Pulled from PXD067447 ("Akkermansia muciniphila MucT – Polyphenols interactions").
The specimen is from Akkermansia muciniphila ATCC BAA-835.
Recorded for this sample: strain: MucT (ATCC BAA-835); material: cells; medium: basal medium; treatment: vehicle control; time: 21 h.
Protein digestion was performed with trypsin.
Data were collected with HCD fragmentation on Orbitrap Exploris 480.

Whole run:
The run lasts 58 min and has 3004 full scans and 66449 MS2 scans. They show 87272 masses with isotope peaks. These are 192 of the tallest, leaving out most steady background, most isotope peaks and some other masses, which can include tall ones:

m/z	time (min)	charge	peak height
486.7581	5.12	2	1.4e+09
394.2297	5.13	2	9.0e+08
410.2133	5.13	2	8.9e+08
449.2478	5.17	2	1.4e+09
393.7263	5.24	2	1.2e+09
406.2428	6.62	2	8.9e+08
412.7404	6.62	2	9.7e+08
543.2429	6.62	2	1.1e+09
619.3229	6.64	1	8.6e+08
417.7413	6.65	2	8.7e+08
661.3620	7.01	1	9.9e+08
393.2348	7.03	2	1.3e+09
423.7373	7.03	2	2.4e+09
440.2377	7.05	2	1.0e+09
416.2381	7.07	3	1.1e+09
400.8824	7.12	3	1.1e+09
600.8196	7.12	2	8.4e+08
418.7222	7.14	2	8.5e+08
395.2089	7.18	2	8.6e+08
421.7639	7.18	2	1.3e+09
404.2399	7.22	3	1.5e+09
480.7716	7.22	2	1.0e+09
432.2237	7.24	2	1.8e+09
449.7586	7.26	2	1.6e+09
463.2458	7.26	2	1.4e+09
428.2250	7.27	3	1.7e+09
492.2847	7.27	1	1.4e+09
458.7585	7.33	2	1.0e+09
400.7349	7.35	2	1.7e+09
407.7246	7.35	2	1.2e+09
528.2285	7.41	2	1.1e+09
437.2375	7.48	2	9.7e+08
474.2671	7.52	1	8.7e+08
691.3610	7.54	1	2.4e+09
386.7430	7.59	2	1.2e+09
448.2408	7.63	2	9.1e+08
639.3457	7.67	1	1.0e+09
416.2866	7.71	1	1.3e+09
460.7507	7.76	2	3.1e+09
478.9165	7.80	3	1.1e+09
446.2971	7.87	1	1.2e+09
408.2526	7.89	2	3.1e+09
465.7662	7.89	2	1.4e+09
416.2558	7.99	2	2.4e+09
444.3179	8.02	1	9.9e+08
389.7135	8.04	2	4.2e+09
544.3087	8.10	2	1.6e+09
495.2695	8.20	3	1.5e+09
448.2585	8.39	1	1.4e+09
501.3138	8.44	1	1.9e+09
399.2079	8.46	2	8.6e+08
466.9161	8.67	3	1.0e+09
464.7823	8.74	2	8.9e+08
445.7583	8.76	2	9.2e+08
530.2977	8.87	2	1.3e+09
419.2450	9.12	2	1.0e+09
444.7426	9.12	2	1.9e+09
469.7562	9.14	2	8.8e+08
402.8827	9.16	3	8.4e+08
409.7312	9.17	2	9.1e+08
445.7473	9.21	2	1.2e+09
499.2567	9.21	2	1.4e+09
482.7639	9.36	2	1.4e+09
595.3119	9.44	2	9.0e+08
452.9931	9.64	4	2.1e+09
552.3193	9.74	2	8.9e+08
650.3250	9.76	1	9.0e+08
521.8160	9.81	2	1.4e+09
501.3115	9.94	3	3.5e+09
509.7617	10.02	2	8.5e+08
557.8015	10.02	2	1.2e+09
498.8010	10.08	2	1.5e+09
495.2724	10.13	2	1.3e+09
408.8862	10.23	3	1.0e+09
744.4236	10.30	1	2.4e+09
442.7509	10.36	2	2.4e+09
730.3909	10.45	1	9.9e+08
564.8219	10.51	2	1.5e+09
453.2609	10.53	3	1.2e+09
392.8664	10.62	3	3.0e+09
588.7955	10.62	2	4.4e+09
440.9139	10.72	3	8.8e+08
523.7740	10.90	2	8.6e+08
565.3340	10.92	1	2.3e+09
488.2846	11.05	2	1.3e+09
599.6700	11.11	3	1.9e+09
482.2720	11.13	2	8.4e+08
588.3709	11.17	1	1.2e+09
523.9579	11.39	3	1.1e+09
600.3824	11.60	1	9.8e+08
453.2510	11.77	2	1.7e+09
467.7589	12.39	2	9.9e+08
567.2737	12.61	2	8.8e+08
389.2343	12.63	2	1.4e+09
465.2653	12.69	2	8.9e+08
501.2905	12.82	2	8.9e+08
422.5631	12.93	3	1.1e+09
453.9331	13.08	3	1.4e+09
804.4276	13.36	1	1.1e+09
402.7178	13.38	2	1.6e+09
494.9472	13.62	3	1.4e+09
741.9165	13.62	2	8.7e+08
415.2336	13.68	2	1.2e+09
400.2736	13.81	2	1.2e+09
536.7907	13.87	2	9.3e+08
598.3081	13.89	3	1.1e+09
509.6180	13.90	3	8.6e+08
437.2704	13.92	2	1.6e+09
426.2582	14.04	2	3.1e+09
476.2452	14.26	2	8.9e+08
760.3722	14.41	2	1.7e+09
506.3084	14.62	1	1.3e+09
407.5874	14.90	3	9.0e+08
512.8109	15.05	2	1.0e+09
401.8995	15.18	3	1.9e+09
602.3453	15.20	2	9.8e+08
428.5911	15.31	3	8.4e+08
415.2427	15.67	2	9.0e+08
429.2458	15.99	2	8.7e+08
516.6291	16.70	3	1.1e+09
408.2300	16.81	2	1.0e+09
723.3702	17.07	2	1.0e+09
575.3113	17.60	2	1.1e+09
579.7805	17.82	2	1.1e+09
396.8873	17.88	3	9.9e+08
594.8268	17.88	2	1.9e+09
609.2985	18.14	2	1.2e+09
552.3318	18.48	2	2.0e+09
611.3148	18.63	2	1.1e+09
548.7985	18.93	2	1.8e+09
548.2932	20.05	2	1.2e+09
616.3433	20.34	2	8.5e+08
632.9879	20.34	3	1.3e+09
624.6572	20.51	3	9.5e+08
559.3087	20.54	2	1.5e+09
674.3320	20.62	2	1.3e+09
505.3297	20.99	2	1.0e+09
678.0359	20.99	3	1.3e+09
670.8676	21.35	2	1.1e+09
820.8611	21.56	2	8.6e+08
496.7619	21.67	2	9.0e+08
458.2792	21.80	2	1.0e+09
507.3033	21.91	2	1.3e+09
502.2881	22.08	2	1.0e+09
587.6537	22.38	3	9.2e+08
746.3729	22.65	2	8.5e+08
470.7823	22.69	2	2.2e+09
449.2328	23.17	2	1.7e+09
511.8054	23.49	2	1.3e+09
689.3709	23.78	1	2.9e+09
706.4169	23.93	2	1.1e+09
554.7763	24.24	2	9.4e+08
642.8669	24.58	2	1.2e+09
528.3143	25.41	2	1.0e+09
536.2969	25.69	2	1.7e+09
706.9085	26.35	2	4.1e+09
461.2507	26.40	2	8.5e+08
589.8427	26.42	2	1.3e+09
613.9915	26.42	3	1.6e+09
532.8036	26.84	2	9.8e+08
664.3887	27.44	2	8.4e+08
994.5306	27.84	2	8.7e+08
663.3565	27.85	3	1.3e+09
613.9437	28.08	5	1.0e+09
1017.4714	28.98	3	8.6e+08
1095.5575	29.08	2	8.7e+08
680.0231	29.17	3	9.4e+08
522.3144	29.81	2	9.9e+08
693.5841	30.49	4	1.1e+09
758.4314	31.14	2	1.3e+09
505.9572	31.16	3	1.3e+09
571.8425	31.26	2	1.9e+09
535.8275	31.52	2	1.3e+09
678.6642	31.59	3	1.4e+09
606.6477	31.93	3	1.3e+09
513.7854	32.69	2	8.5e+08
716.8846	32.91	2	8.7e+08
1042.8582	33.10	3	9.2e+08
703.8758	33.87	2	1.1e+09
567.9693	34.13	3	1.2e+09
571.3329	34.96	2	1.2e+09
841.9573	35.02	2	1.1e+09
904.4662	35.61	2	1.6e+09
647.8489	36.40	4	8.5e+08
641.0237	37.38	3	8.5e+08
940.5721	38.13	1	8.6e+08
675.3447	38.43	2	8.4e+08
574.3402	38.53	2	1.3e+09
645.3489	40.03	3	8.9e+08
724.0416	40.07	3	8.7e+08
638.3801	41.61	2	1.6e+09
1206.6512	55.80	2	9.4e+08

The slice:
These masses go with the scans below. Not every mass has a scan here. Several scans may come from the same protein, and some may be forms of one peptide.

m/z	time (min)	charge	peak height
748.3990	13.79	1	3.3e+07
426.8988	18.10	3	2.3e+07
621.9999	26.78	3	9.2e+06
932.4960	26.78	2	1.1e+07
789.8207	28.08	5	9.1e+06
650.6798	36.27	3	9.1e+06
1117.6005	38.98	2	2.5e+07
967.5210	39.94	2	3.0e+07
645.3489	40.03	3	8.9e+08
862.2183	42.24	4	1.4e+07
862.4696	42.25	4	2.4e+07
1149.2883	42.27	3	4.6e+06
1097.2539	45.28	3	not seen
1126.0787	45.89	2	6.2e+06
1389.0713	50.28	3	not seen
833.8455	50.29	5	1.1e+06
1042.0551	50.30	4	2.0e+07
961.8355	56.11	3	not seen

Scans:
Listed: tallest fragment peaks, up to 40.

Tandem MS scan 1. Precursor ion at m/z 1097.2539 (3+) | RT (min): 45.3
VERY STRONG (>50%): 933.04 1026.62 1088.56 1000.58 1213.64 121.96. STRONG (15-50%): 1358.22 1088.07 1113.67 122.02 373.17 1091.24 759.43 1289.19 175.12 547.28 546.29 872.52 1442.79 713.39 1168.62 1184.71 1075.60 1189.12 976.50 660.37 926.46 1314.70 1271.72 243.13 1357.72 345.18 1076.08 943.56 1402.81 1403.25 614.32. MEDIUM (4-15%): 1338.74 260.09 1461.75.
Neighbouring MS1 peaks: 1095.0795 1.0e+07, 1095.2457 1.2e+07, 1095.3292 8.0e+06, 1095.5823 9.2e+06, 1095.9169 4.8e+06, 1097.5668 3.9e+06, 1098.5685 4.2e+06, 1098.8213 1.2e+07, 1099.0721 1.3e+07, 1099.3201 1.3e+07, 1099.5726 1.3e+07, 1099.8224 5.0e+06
Putative peptide: SDGIIQVSIGGGKFASGSSVGNSALGAIVLAEATR, 0.90
Protein: Fructose-bisphosphate aldolase (Amuc_0721, B2UQ23)
Annotation:
ion	m/z
y1	175.12
b3	260.09
a4	345.18
b4	373.17
y5	547.28
b6	614.32
y6	660.37
b7	713.39
y7	759.43
y8	872.52
y9	943.56
y10	1000.58
parent-H2O+++	1091.24
y11	1113.67
y12	1184.71
y26++	1189.12
y13	1271.72
y28++	1289.19
y29++	1338.74
y15	1442.79

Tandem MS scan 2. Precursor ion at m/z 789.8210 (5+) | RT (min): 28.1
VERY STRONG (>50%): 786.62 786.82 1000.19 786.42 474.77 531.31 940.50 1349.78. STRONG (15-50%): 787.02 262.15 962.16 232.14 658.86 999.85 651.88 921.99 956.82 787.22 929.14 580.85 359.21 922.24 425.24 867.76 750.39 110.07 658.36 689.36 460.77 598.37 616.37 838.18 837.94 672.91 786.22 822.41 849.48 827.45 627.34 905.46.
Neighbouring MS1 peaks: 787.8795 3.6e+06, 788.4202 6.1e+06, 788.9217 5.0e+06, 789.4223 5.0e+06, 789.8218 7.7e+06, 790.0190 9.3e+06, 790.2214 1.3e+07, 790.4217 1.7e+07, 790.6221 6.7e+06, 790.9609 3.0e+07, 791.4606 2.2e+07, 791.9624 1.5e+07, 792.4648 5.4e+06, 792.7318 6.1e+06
Putative peptide: RLAEKHNVLVALHTDHCQPEHVDTFLRPLIAESR, 0.90
Protein: Fructose-bisphosphate aldolase (Amuc_0721, B2UQ23)
Annotation:
ion	m/z
imm. H	110.07
y2	262.15
b6-H2O++	359.21
b7++	425.24
b8++	474.77
b9++	531.31
b10++	580.85
b5	598.37
b11++	616.37
y16+++	627.34
y11++	651.88
b12++	672.91
b18+++	689.36
parent-H2O^5	786.22
parent-NH3^5	786.42
parent-NH3^5 isotope	786.62
parent-NH3^5 2nd isotope	786.82
parent-NH3^5 3rd isotope	787.02
y14++	827.45
b7	849.48
y22+++	867.76
y23+++	905.46
y24+++	929.14
y16++	940.50
y25+++	962.16
y26+++	999.85
y26+++ isotope	1000.19

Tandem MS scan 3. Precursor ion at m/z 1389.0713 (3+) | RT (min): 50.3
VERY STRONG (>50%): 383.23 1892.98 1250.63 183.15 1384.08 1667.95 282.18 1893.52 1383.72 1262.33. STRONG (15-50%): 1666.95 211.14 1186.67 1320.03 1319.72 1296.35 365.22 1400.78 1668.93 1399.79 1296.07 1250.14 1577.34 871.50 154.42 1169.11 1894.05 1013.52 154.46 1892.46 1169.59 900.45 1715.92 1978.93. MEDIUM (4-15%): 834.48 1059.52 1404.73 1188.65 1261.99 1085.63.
Putative peptide: PIATPEQYITMLETAKKEGYAYPAVNVTTIEVINGALR, 0.90
Protein: Fructose-bisphosphate aldolase (Amuc_0721, B2UQ23)
Annotation:
ion	m/z
a2	183.15
b2	211.14
b3	282.18
b4-H2O	365.22
b4	383.23
y8	871.50
b8	900.45
b9	1013.52
y10	1085.63
y11	1186.67
b22++	1250.14
b25++	1383.72
y13	1399.79
y13 isotope	1400.78
y16	1666.95
y16 isotope	1667.95

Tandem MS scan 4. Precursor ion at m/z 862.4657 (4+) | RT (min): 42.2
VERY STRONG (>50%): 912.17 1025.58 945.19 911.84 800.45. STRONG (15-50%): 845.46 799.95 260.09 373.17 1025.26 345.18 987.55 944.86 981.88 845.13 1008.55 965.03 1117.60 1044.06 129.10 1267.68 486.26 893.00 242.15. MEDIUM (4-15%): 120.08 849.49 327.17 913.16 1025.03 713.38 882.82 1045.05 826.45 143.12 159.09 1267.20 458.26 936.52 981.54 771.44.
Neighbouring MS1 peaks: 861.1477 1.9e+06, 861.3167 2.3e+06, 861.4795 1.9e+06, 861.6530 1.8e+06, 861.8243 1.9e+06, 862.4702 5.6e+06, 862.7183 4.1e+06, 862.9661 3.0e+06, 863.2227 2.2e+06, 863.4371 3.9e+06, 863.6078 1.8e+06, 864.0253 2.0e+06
Putative peptide: SDGIIQVSIGGGKFASGSSVGNSALGAIVLAEATRR picked at isotope +1, 0.90
Protein: Fructose-bisphosphate aldolase (Amuc_0721, B2UQ23)
Annotation:
ion	m/z
imm. F	120.08
int IQ	242.15
b3	260.09
a4	345.18
b4	373.17
a5	458.26
b5	486.26
b7	713.38
y15++	771.44
y16++	799.95
y16++ isotope	800.45
y27+++	845.13
y27+++ isotope	845.46
y17++	849.49
y28+++	882.82
y18++	893.00
y29+++	911.84
y29+++ isotope	912.17
y19++	936.52
y30+++	944.86
y30+++ isotope	945.19
y20++	965.03
y31+++	987.55
y21++	1008.55
y22++	1044.06
y23++	1117.60
y27++	1267.20

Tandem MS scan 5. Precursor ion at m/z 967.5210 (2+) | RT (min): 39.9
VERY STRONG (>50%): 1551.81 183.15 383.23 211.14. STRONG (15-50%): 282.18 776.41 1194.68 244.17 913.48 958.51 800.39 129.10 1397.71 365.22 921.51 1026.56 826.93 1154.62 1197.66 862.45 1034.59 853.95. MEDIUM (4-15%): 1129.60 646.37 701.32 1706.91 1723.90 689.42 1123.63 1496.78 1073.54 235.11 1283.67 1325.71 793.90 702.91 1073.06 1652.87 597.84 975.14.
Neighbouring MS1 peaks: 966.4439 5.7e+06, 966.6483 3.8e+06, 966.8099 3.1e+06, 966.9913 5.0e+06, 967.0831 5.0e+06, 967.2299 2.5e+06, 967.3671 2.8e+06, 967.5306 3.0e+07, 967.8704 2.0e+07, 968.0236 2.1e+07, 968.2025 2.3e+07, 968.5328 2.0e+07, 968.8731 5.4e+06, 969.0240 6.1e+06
Against scan 3, the neutral mass is about 2231.16 Da lighter. Recurring here: scan 3's b2, b3 and b4.
Putative peptide: PIATPEQYITMLETAKK, 0.99
Protein: Fructose-bisphosphate aldolase (Amuc_0721, B2UQ23)
Annotation:
ion	m/z
y1-H2O	129.10
a2	183.15
b2	211.14
b3	282.18
b4-H2O	365.22
b4	383.23
y6	689.42
y13++	776.41
y14++	826.93
y15++	862.45
y8	921.51
parent-H2O++	958.51
y9	1034.59
y10	1197.66
y11	1325.71
y13	1551.81
y14	1652.87
y15	1723.90
Likely interfering peptide: IARVPSKEEIAPIVNEQLIVEFYSR (3+, m/z 967.53): y6 800.39, y7 913.48, y8 1026.56, y9 1154.62, y10 1283.67, y11 1397.71, y12 1496.78, y14 1706.91

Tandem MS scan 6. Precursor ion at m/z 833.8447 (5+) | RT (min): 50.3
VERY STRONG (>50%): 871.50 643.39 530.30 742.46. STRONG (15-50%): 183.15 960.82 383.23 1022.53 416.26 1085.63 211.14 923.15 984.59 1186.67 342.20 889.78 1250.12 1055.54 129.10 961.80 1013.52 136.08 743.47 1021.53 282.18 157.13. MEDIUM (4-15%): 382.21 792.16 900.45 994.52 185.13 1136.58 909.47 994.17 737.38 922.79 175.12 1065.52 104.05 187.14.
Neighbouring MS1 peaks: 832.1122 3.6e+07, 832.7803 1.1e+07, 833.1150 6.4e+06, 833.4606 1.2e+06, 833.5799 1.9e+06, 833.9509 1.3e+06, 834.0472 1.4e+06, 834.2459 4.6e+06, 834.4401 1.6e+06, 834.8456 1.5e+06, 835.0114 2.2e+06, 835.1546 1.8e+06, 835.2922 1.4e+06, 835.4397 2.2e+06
Same neutral mass as scan 3, in a different charge state and at about the same time. Shared peaks include scan 3's b3, b4, b8, b9, b22++, y8, y10 and y11.
Putative peptide: PIATPEQYITMLETAKKEGYAYPAVNVTTIEVINGALR, 0.90
Protein: Fructose-bisphosphate aldolase (Amuc_0721, B2UQ23)
Annotation:
ion	m/z
imm. M	104.05
imm. Y	136.08
int IA-CO	157.13
y1	175.12
a2	183.15
int IA	185.13
b2	211.14
b3	282.18
int IEV	342.20
int PAVN	382.21
b4	383.23
y4	416.26
y5	530.30
y6	643.39
b7	737.38
y7	742.46
y8	871.50
b24+++	889.78
b8	900.45
b26+++	960.82
y9	984.59
b9	1013.52
y10	1085.63
y11	1186.67
b22++	1250.12

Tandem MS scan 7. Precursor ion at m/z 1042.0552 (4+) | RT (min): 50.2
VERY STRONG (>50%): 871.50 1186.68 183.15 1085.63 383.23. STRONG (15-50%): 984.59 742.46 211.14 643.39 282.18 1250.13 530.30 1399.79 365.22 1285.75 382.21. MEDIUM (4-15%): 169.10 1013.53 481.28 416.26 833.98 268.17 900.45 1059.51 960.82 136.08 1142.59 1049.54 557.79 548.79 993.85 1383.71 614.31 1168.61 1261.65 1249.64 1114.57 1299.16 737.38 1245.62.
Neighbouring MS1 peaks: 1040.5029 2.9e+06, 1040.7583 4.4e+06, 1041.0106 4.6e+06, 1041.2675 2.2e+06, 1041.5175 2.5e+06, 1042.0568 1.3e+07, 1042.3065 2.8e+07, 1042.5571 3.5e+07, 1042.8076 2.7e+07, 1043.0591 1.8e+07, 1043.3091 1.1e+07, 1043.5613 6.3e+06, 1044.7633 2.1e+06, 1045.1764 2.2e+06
The same neutral mass as scan 3, at another charge and at about the same time. Recurring here: that scan's b8, b9, b22++, b25++, y8, y10, y11 and y13.
Putative peptide: PIATPEQYITMLETAKKEGYAYPAVNVTTIEVINGALR, 0.99
Protein: Fructose-bisphosphate aldolase (Amuc_0721, B2UQ23)
Annotation:
ion	m/z
imm. Y	136.08
int PA	169.10
a2	183.15
b2	211.14
int PAV	268.17
b3	282.18
b4-H2O	365.22
int PAVN	382.21
b4	383.23
y4	416.26
int PAVNV	481.28
y5	530.30
y6	643.39
b7	737.38
y7	742.46
y16++	833.98
y8	871.50
b8	900.45
b26+++	960.82
y9	984.59
b27+++	993.85
b9	1013.53
y10	1085.63
b10	1114.57
y11	1186.68
b11	1245.62
b22++	1250.13
y34+++	1261.65
y12	1285.75
b25++	1383.71
y13	1399.79

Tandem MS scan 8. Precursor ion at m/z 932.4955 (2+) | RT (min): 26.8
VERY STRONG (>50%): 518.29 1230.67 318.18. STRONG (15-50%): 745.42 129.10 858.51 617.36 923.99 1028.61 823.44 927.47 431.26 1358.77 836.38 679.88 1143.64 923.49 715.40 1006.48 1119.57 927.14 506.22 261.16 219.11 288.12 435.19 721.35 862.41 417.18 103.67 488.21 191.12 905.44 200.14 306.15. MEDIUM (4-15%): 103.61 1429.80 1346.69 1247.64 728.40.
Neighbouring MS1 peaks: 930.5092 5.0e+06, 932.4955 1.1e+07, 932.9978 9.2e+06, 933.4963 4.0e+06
Putative peptide: AFSEAKSDGIIQVSIGGGK, 0.99
Protein: Fructose-bisphosphate aldolase (Amuc_0721, B2UQ23)
Annotation:
ion	m/z
y1-H2O	129.10
a2	191.12
int AK	200.14
b2	219.11
y3	261.16
int SEA	288.12
b3	306.15
y4	318.18
b4-H2O	417.18
y5	431.26
b4	435.19
b5-H2O	488.21
b5	506.22
y6	518.29
y7	617.36
y14++	679.88
y15++	715.40
b7	721.35
y8-NH3	728.40
y8	745.42
y17++	823.44
b8	836.38
y9	858.51
parent-H2O++	923.49
parent-H2O++ isotope	923.99
b10	1006.48
y11	1028.61
b11	1119.57
y12	1143.64
y13	1230.67
b12	1247.64
b13	1346.69
y14	1358.77
y15	1429.80

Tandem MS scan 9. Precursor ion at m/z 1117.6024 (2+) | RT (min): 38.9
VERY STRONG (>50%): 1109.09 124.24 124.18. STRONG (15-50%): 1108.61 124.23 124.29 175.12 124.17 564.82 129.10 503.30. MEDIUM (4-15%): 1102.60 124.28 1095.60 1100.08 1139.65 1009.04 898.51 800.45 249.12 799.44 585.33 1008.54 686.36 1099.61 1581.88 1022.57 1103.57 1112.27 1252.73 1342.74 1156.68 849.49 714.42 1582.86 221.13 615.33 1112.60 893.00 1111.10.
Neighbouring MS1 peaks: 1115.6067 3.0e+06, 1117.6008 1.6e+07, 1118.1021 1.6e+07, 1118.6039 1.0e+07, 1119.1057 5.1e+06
Putative peptide: FASGSSVGNSALGAIVLAEATRR, 0.90
Protein: Fructose-bisphosphate aldolase (Amuc_0721, B2UQ23)
Annotation:
ion	m/z
y1	175.12
y4	503.30
y5-NH3	615.33
y6-NH3	686.36
y14++	714.42
y7-NH3	799.44
y17++	849.49
y18++	893.00
y8-NH3	898.51
y21++	1008.54
y21++ isotope	1009.04
parent-NH3++	1109.09
y11-NH3	1139.65
y11	1156.68
y12-NH3	1252.73
y16-NH3	1581.88

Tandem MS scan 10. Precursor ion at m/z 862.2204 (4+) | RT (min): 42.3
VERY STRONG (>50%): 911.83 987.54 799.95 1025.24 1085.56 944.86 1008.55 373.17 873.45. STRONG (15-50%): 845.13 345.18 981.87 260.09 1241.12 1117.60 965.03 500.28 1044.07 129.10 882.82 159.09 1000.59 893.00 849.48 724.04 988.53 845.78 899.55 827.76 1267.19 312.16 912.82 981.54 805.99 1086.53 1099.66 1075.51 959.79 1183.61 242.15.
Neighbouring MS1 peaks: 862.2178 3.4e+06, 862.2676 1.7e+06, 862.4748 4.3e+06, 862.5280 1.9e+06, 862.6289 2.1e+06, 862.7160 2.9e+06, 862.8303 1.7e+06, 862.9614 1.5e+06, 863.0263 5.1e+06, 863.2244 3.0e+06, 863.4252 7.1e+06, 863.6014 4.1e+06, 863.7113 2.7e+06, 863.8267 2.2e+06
Against scan 1, this peptide measures about 156.11 Da heavier. Shared peaks include that scan's b3 and b4. Shifted by that mass, divided by the ion's charge: that scan's y9 to 1099.66 (y10 here), y26++ to 1267.19 (y27++ here).
Putative peptide: SDGIIQVSIGGGKFASGSSVGNSALGAIVLAEATRR, 0.90
Protein: Fructose-bisphosphate aldolase (Amuc_0721, B2UQ23)
Annotation:
ion	m/z
int IQ	242.15
b3	260.09
a4	345.18
b4	373.17
y16++	799.95
y27+++	845.13
y17++	849.48
y28+++	882.82
y18++	893.00
y29+++	911.83
y30+++	944.86
y20++	965.03
y31+++	987.54
y21++	1008.55
y32+++	1025.24
y22++	1044.07
y10	1099.66
y23++	1117.60
y27++	1267.19

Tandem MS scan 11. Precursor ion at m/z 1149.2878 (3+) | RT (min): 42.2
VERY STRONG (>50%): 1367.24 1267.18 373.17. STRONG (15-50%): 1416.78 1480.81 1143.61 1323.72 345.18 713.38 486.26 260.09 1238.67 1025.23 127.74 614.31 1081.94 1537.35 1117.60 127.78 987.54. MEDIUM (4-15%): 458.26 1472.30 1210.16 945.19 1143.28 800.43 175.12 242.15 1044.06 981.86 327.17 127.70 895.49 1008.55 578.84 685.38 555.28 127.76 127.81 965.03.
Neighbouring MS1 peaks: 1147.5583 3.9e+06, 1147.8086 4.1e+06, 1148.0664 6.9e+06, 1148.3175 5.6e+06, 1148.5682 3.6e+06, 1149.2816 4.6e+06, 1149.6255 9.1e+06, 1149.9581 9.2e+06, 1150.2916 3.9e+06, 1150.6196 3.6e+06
The same neutral mass as scan 10, in a different charge state and at about the same time. Recurring here: that scan's b3, b4, y20++, y21++, y22++, y23++ and y27++.
Putative peptide: SDGIIQVSIGGGKFASGSSVGNSALGAIVLAEATRR, 0.90
Protein: Fructose-bisphosphate aldolase (Amuc_0721, B2UQ23)
Annotation:
ion	m/z
y1	175.12
int IQ	242.15
b3	260.09
a4	345.18
b4	373.17
a5	458.26
b5	486.26
y11++	578.84
b6	614.31
a7	685.38
b7	713.38
b9-H2O	895.49
y20++	965.03
y21++	1008.55
y22++	1044.06
y34+++	1081.94
y23++	1117.60
parent-H2O+++	1143.28
parent-NH3+++	1143.61
y25++	1210.16
y26++	1238.67
y27++	1267.18
y28++	1323.72
y29++	1367.24
y30++	1416.78
y31++	1480.81
y32++	1537.35

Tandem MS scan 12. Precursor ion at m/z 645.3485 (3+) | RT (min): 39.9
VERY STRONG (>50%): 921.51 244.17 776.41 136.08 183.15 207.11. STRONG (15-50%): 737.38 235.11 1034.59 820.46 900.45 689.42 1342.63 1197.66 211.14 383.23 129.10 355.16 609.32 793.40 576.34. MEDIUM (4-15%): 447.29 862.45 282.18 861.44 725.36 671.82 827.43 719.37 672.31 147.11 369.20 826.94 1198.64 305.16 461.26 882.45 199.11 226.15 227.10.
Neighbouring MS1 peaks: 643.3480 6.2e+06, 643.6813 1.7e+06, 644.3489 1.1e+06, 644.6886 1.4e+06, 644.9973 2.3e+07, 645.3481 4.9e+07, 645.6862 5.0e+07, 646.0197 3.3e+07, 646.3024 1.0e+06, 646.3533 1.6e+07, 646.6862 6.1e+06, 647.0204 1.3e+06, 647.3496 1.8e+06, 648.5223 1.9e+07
Same neutral mass as scan 5, at another charge and at about the same time. The peaks in common include scan 5's b4, y6, y8, y9, y10, y13++, y14++ and y15++.
Putative peptide: PIATPEQYITMLETAKK, 0.99
Protein: Fructose-bisphosphate aldolase (Amuc_0721, B2UQ23)
Annotation:
ion	m/z
y1-H2O	129.10
imm. Y	136.08
y1	147.11
a2	183.15
int TP	199.11
b2	211.14
int PE	227.10
b3	282.18
int PEQ	355.16
b4	383.23
y4	447.29
y8++	461.26
y5	576.34
b6	609.32
y6	689.42
b7-H2O	719.37
b7	737.38
y13++	776.41
y7	820.46
y14++	826.94
y15++	862.45
b8	900.45
y8	921.51
y9	1034.59
y10	1197.66

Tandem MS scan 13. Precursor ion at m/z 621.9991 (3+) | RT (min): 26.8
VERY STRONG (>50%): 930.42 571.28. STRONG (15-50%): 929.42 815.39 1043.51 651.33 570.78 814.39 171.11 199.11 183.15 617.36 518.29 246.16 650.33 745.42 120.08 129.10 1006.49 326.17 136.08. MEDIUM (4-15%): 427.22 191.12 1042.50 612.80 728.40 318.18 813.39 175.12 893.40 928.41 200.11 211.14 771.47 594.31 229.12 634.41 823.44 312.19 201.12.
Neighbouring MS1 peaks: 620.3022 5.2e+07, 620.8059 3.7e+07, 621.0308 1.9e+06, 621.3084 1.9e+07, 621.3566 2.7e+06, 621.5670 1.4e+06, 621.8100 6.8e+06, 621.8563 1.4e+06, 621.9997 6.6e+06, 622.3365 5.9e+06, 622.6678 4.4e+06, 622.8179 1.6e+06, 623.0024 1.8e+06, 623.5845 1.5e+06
Same neutral mass as scan 8, at another charge and at about the same time. Recurring here: that scan's b10, y4, y6, y7, y8 and y17++.
Putative peptide: AFSEAKSDGIIQVSIGGGK, 0.90
Protein: Fructose-bisphosphate aldolase (Amuc_0721, B2UQ23)
Annotation:
ion	m/z
imm. F	120.08
y1-H2O	129.10
a2	191.12
y4	318.18
y6	518.29
y7	617.36
y8-NH3	728.40
y8	745.42
y17++	823.44
b9	893.40
b10	1006.49

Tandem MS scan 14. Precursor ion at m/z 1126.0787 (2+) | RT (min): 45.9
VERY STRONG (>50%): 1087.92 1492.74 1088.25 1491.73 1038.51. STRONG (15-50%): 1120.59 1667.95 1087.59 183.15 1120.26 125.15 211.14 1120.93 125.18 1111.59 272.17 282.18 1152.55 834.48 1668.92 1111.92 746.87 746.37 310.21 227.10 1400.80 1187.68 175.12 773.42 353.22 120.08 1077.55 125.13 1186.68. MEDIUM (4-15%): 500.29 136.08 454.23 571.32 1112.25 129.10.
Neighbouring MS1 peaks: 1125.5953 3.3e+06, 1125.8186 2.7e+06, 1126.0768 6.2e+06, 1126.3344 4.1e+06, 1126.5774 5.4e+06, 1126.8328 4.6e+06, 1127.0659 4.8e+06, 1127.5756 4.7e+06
Putative peptide: unidentified

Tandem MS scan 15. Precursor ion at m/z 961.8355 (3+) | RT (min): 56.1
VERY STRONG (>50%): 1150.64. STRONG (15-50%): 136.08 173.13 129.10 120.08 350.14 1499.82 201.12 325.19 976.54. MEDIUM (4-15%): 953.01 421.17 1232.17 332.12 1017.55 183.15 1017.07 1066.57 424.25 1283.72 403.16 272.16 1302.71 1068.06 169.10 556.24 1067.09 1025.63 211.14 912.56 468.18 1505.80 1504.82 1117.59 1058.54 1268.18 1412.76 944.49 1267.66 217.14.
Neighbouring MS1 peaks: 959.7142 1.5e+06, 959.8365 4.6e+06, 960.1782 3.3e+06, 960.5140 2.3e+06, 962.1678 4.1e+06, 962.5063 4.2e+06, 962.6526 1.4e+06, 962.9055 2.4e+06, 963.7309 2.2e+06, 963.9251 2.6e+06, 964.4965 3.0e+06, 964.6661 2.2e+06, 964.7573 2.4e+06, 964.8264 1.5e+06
Putative peptide: EGYAYPAVNVTTIEVINGALRAFSEAK, 0.60; none of these, 0.40
Protein: Fructose-bisphosphate aldolase (Amuc_0721, B2UQ23), if the peptide is right
Annotation:
ion	m/z
imm. F	120.08
y1-H2O	129.10
imm. Y	136.08
int PA	169.10
y2-NH3	201.12
b3-H2O	332.12
b3	350.14
b4-H2O	403.16
b4	421.17
y19++	1017.07
y20++	1066.57
y22++	1150.64
y23++	1232.17
y24++	1267.66
y14	1504.82

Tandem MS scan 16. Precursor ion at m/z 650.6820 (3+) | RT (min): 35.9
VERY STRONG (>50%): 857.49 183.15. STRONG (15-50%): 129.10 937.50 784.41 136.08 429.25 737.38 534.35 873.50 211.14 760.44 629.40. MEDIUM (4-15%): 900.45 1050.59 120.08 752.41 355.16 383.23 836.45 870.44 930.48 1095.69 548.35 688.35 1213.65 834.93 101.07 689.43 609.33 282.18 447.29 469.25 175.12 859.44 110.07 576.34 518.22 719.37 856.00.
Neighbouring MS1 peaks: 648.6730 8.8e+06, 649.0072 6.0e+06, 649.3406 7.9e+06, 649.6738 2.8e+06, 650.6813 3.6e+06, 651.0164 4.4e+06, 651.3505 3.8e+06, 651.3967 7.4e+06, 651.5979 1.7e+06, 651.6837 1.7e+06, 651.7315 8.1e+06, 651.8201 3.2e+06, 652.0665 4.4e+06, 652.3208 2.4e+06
Against scan 5, the neutral mass is about 16.00 Da heavier. The peaks in common include scan 5's b2, b3 and b4. Moved by the same mass, divided by the ion's charge: scan 5's y8 to 937.50, y9 to 1050.59, y10 to 1213.65, y13++ to 784.41, y14++ to 834.93.
Putative peptide: PIATPEQYITM[Oxidation]LETAKK, 0.99
Protein: Fructose-bisphosphate aldolase (Amuc_0721, B2UQ23)
Annotation:
ion	m/z
imm. Q	101.07
y1-H2O	129.10
imm. Y	136.08
a2	183.15
b2	211.14
b3	282.18
int PEQ	355.16
b4	383.23
y4	447.29
y8++	469.25
int PEQY	518.22
y5	576.34
b6	609.33
b7-H2O	719.37
b7	737.38
y13-CH4SO++	752.41
y13++	784.41
y14++	834.93
y7	836.45
y15++	870.44
y8-CH4SO	873.50
b8	900.45
y8	937.50
y9	1050.59
y10	1213.65
Likely interfering peptide: KIGQLKLTNVPMLEVLR (3+, m/z 651.40): y1 175.12, y5 629.40, y6 760.44, y7 857.49, b10 1095.69

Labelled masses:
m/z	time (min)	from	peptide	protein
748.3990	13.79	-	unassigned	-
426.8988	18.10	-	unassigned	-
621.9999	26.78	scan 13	AFSEAKSDGIIQVSIGGGK	Fructose-bisphosphate aldolase (B2UQ23)
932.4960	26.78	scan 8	AFSEAKSDGIIQVSIGGGK	Fructose-bisphosphate aldolase (B2UQ23)
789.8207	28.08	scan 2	RLAEKHNVLVALHTDHCQPEHVDTFLRPLIAESR	Fructose-bisphosphate aldolase (B2UQ23)
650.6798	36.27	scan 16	PIATPEQYITM[Oxidation]LETAKK	Fructose-bisphosphate aldolase (B2UQ23)
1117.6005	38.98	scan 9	FASGSSVGNSALGAIVLAEATRR	Fructose-bisphosphate aldolase (B2UQ23)
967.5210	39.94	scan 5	PIATPEQYITMLETAKK	Fructose-bisphosphate aldolase (B2UQ23)
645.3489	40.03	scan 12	PIATPEQYITMLETAKK	Fructose-bisphosphate aldolase (B2UQ23)
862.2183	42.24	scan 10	SDGIIQVSIGGGKFASGSSVGNSALGAIVLAEATRR	Fructose-bisphosphate aldolase (B2UQ23)
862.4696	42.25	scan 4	SDGIIQVSIGGGKFASGSSVGNSALGAIVLAEATRR picked at isotope +1	Fructose-bisphosphate aldolase (B2UQ23)
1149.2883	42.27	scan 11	SDGIIQVSIGGGKFASGSSVGNSALGAIVLAEATRR	Fructose-bisphosphate aldolase (B2UQ23)
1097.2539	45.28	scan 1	SDGIIQVSIGGGKFASGSSVGNSALGAIVLAEATR	Fructose-bisphosphate aldolase (B2UQ23)
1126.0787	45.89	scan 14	unassigned	-
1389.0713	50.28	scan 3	PIATPEQYITMLETAKKEGYAYPAVNVTTIEVINGALR	Fructose-bisphosphate aldolase (B2UQ23)
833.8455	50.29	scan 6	PIATPEQYITMLETAKKEGYAYPAVNVTTIEVINGALR	Fructose-bisphosphate aldolase (B2UQ23)
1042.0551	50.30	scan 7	PIATPEQYITMLETAKKEGYAYPAVNVTTIEVINGALR	Fructose-bisphosphate aldolase (B2UQ23)
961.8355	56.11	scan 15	EGYAYPAVNVTTIEVINGALRAFSEAK (uncertain)	Fructose-bisphosphate aldolase (B2UQ23), if the peptide is right

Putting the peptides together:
- Scans 1, 2, 3, 4, 5, 6, 7, 8, 9, 10, 11, 12, 13 and 16: 7 peptides of Fructose-bisphosphate aldolase (Amuc_0721, B2UQ23). These scans cover residues 2-114 of its 343 residues. Scan 15 may belong here too.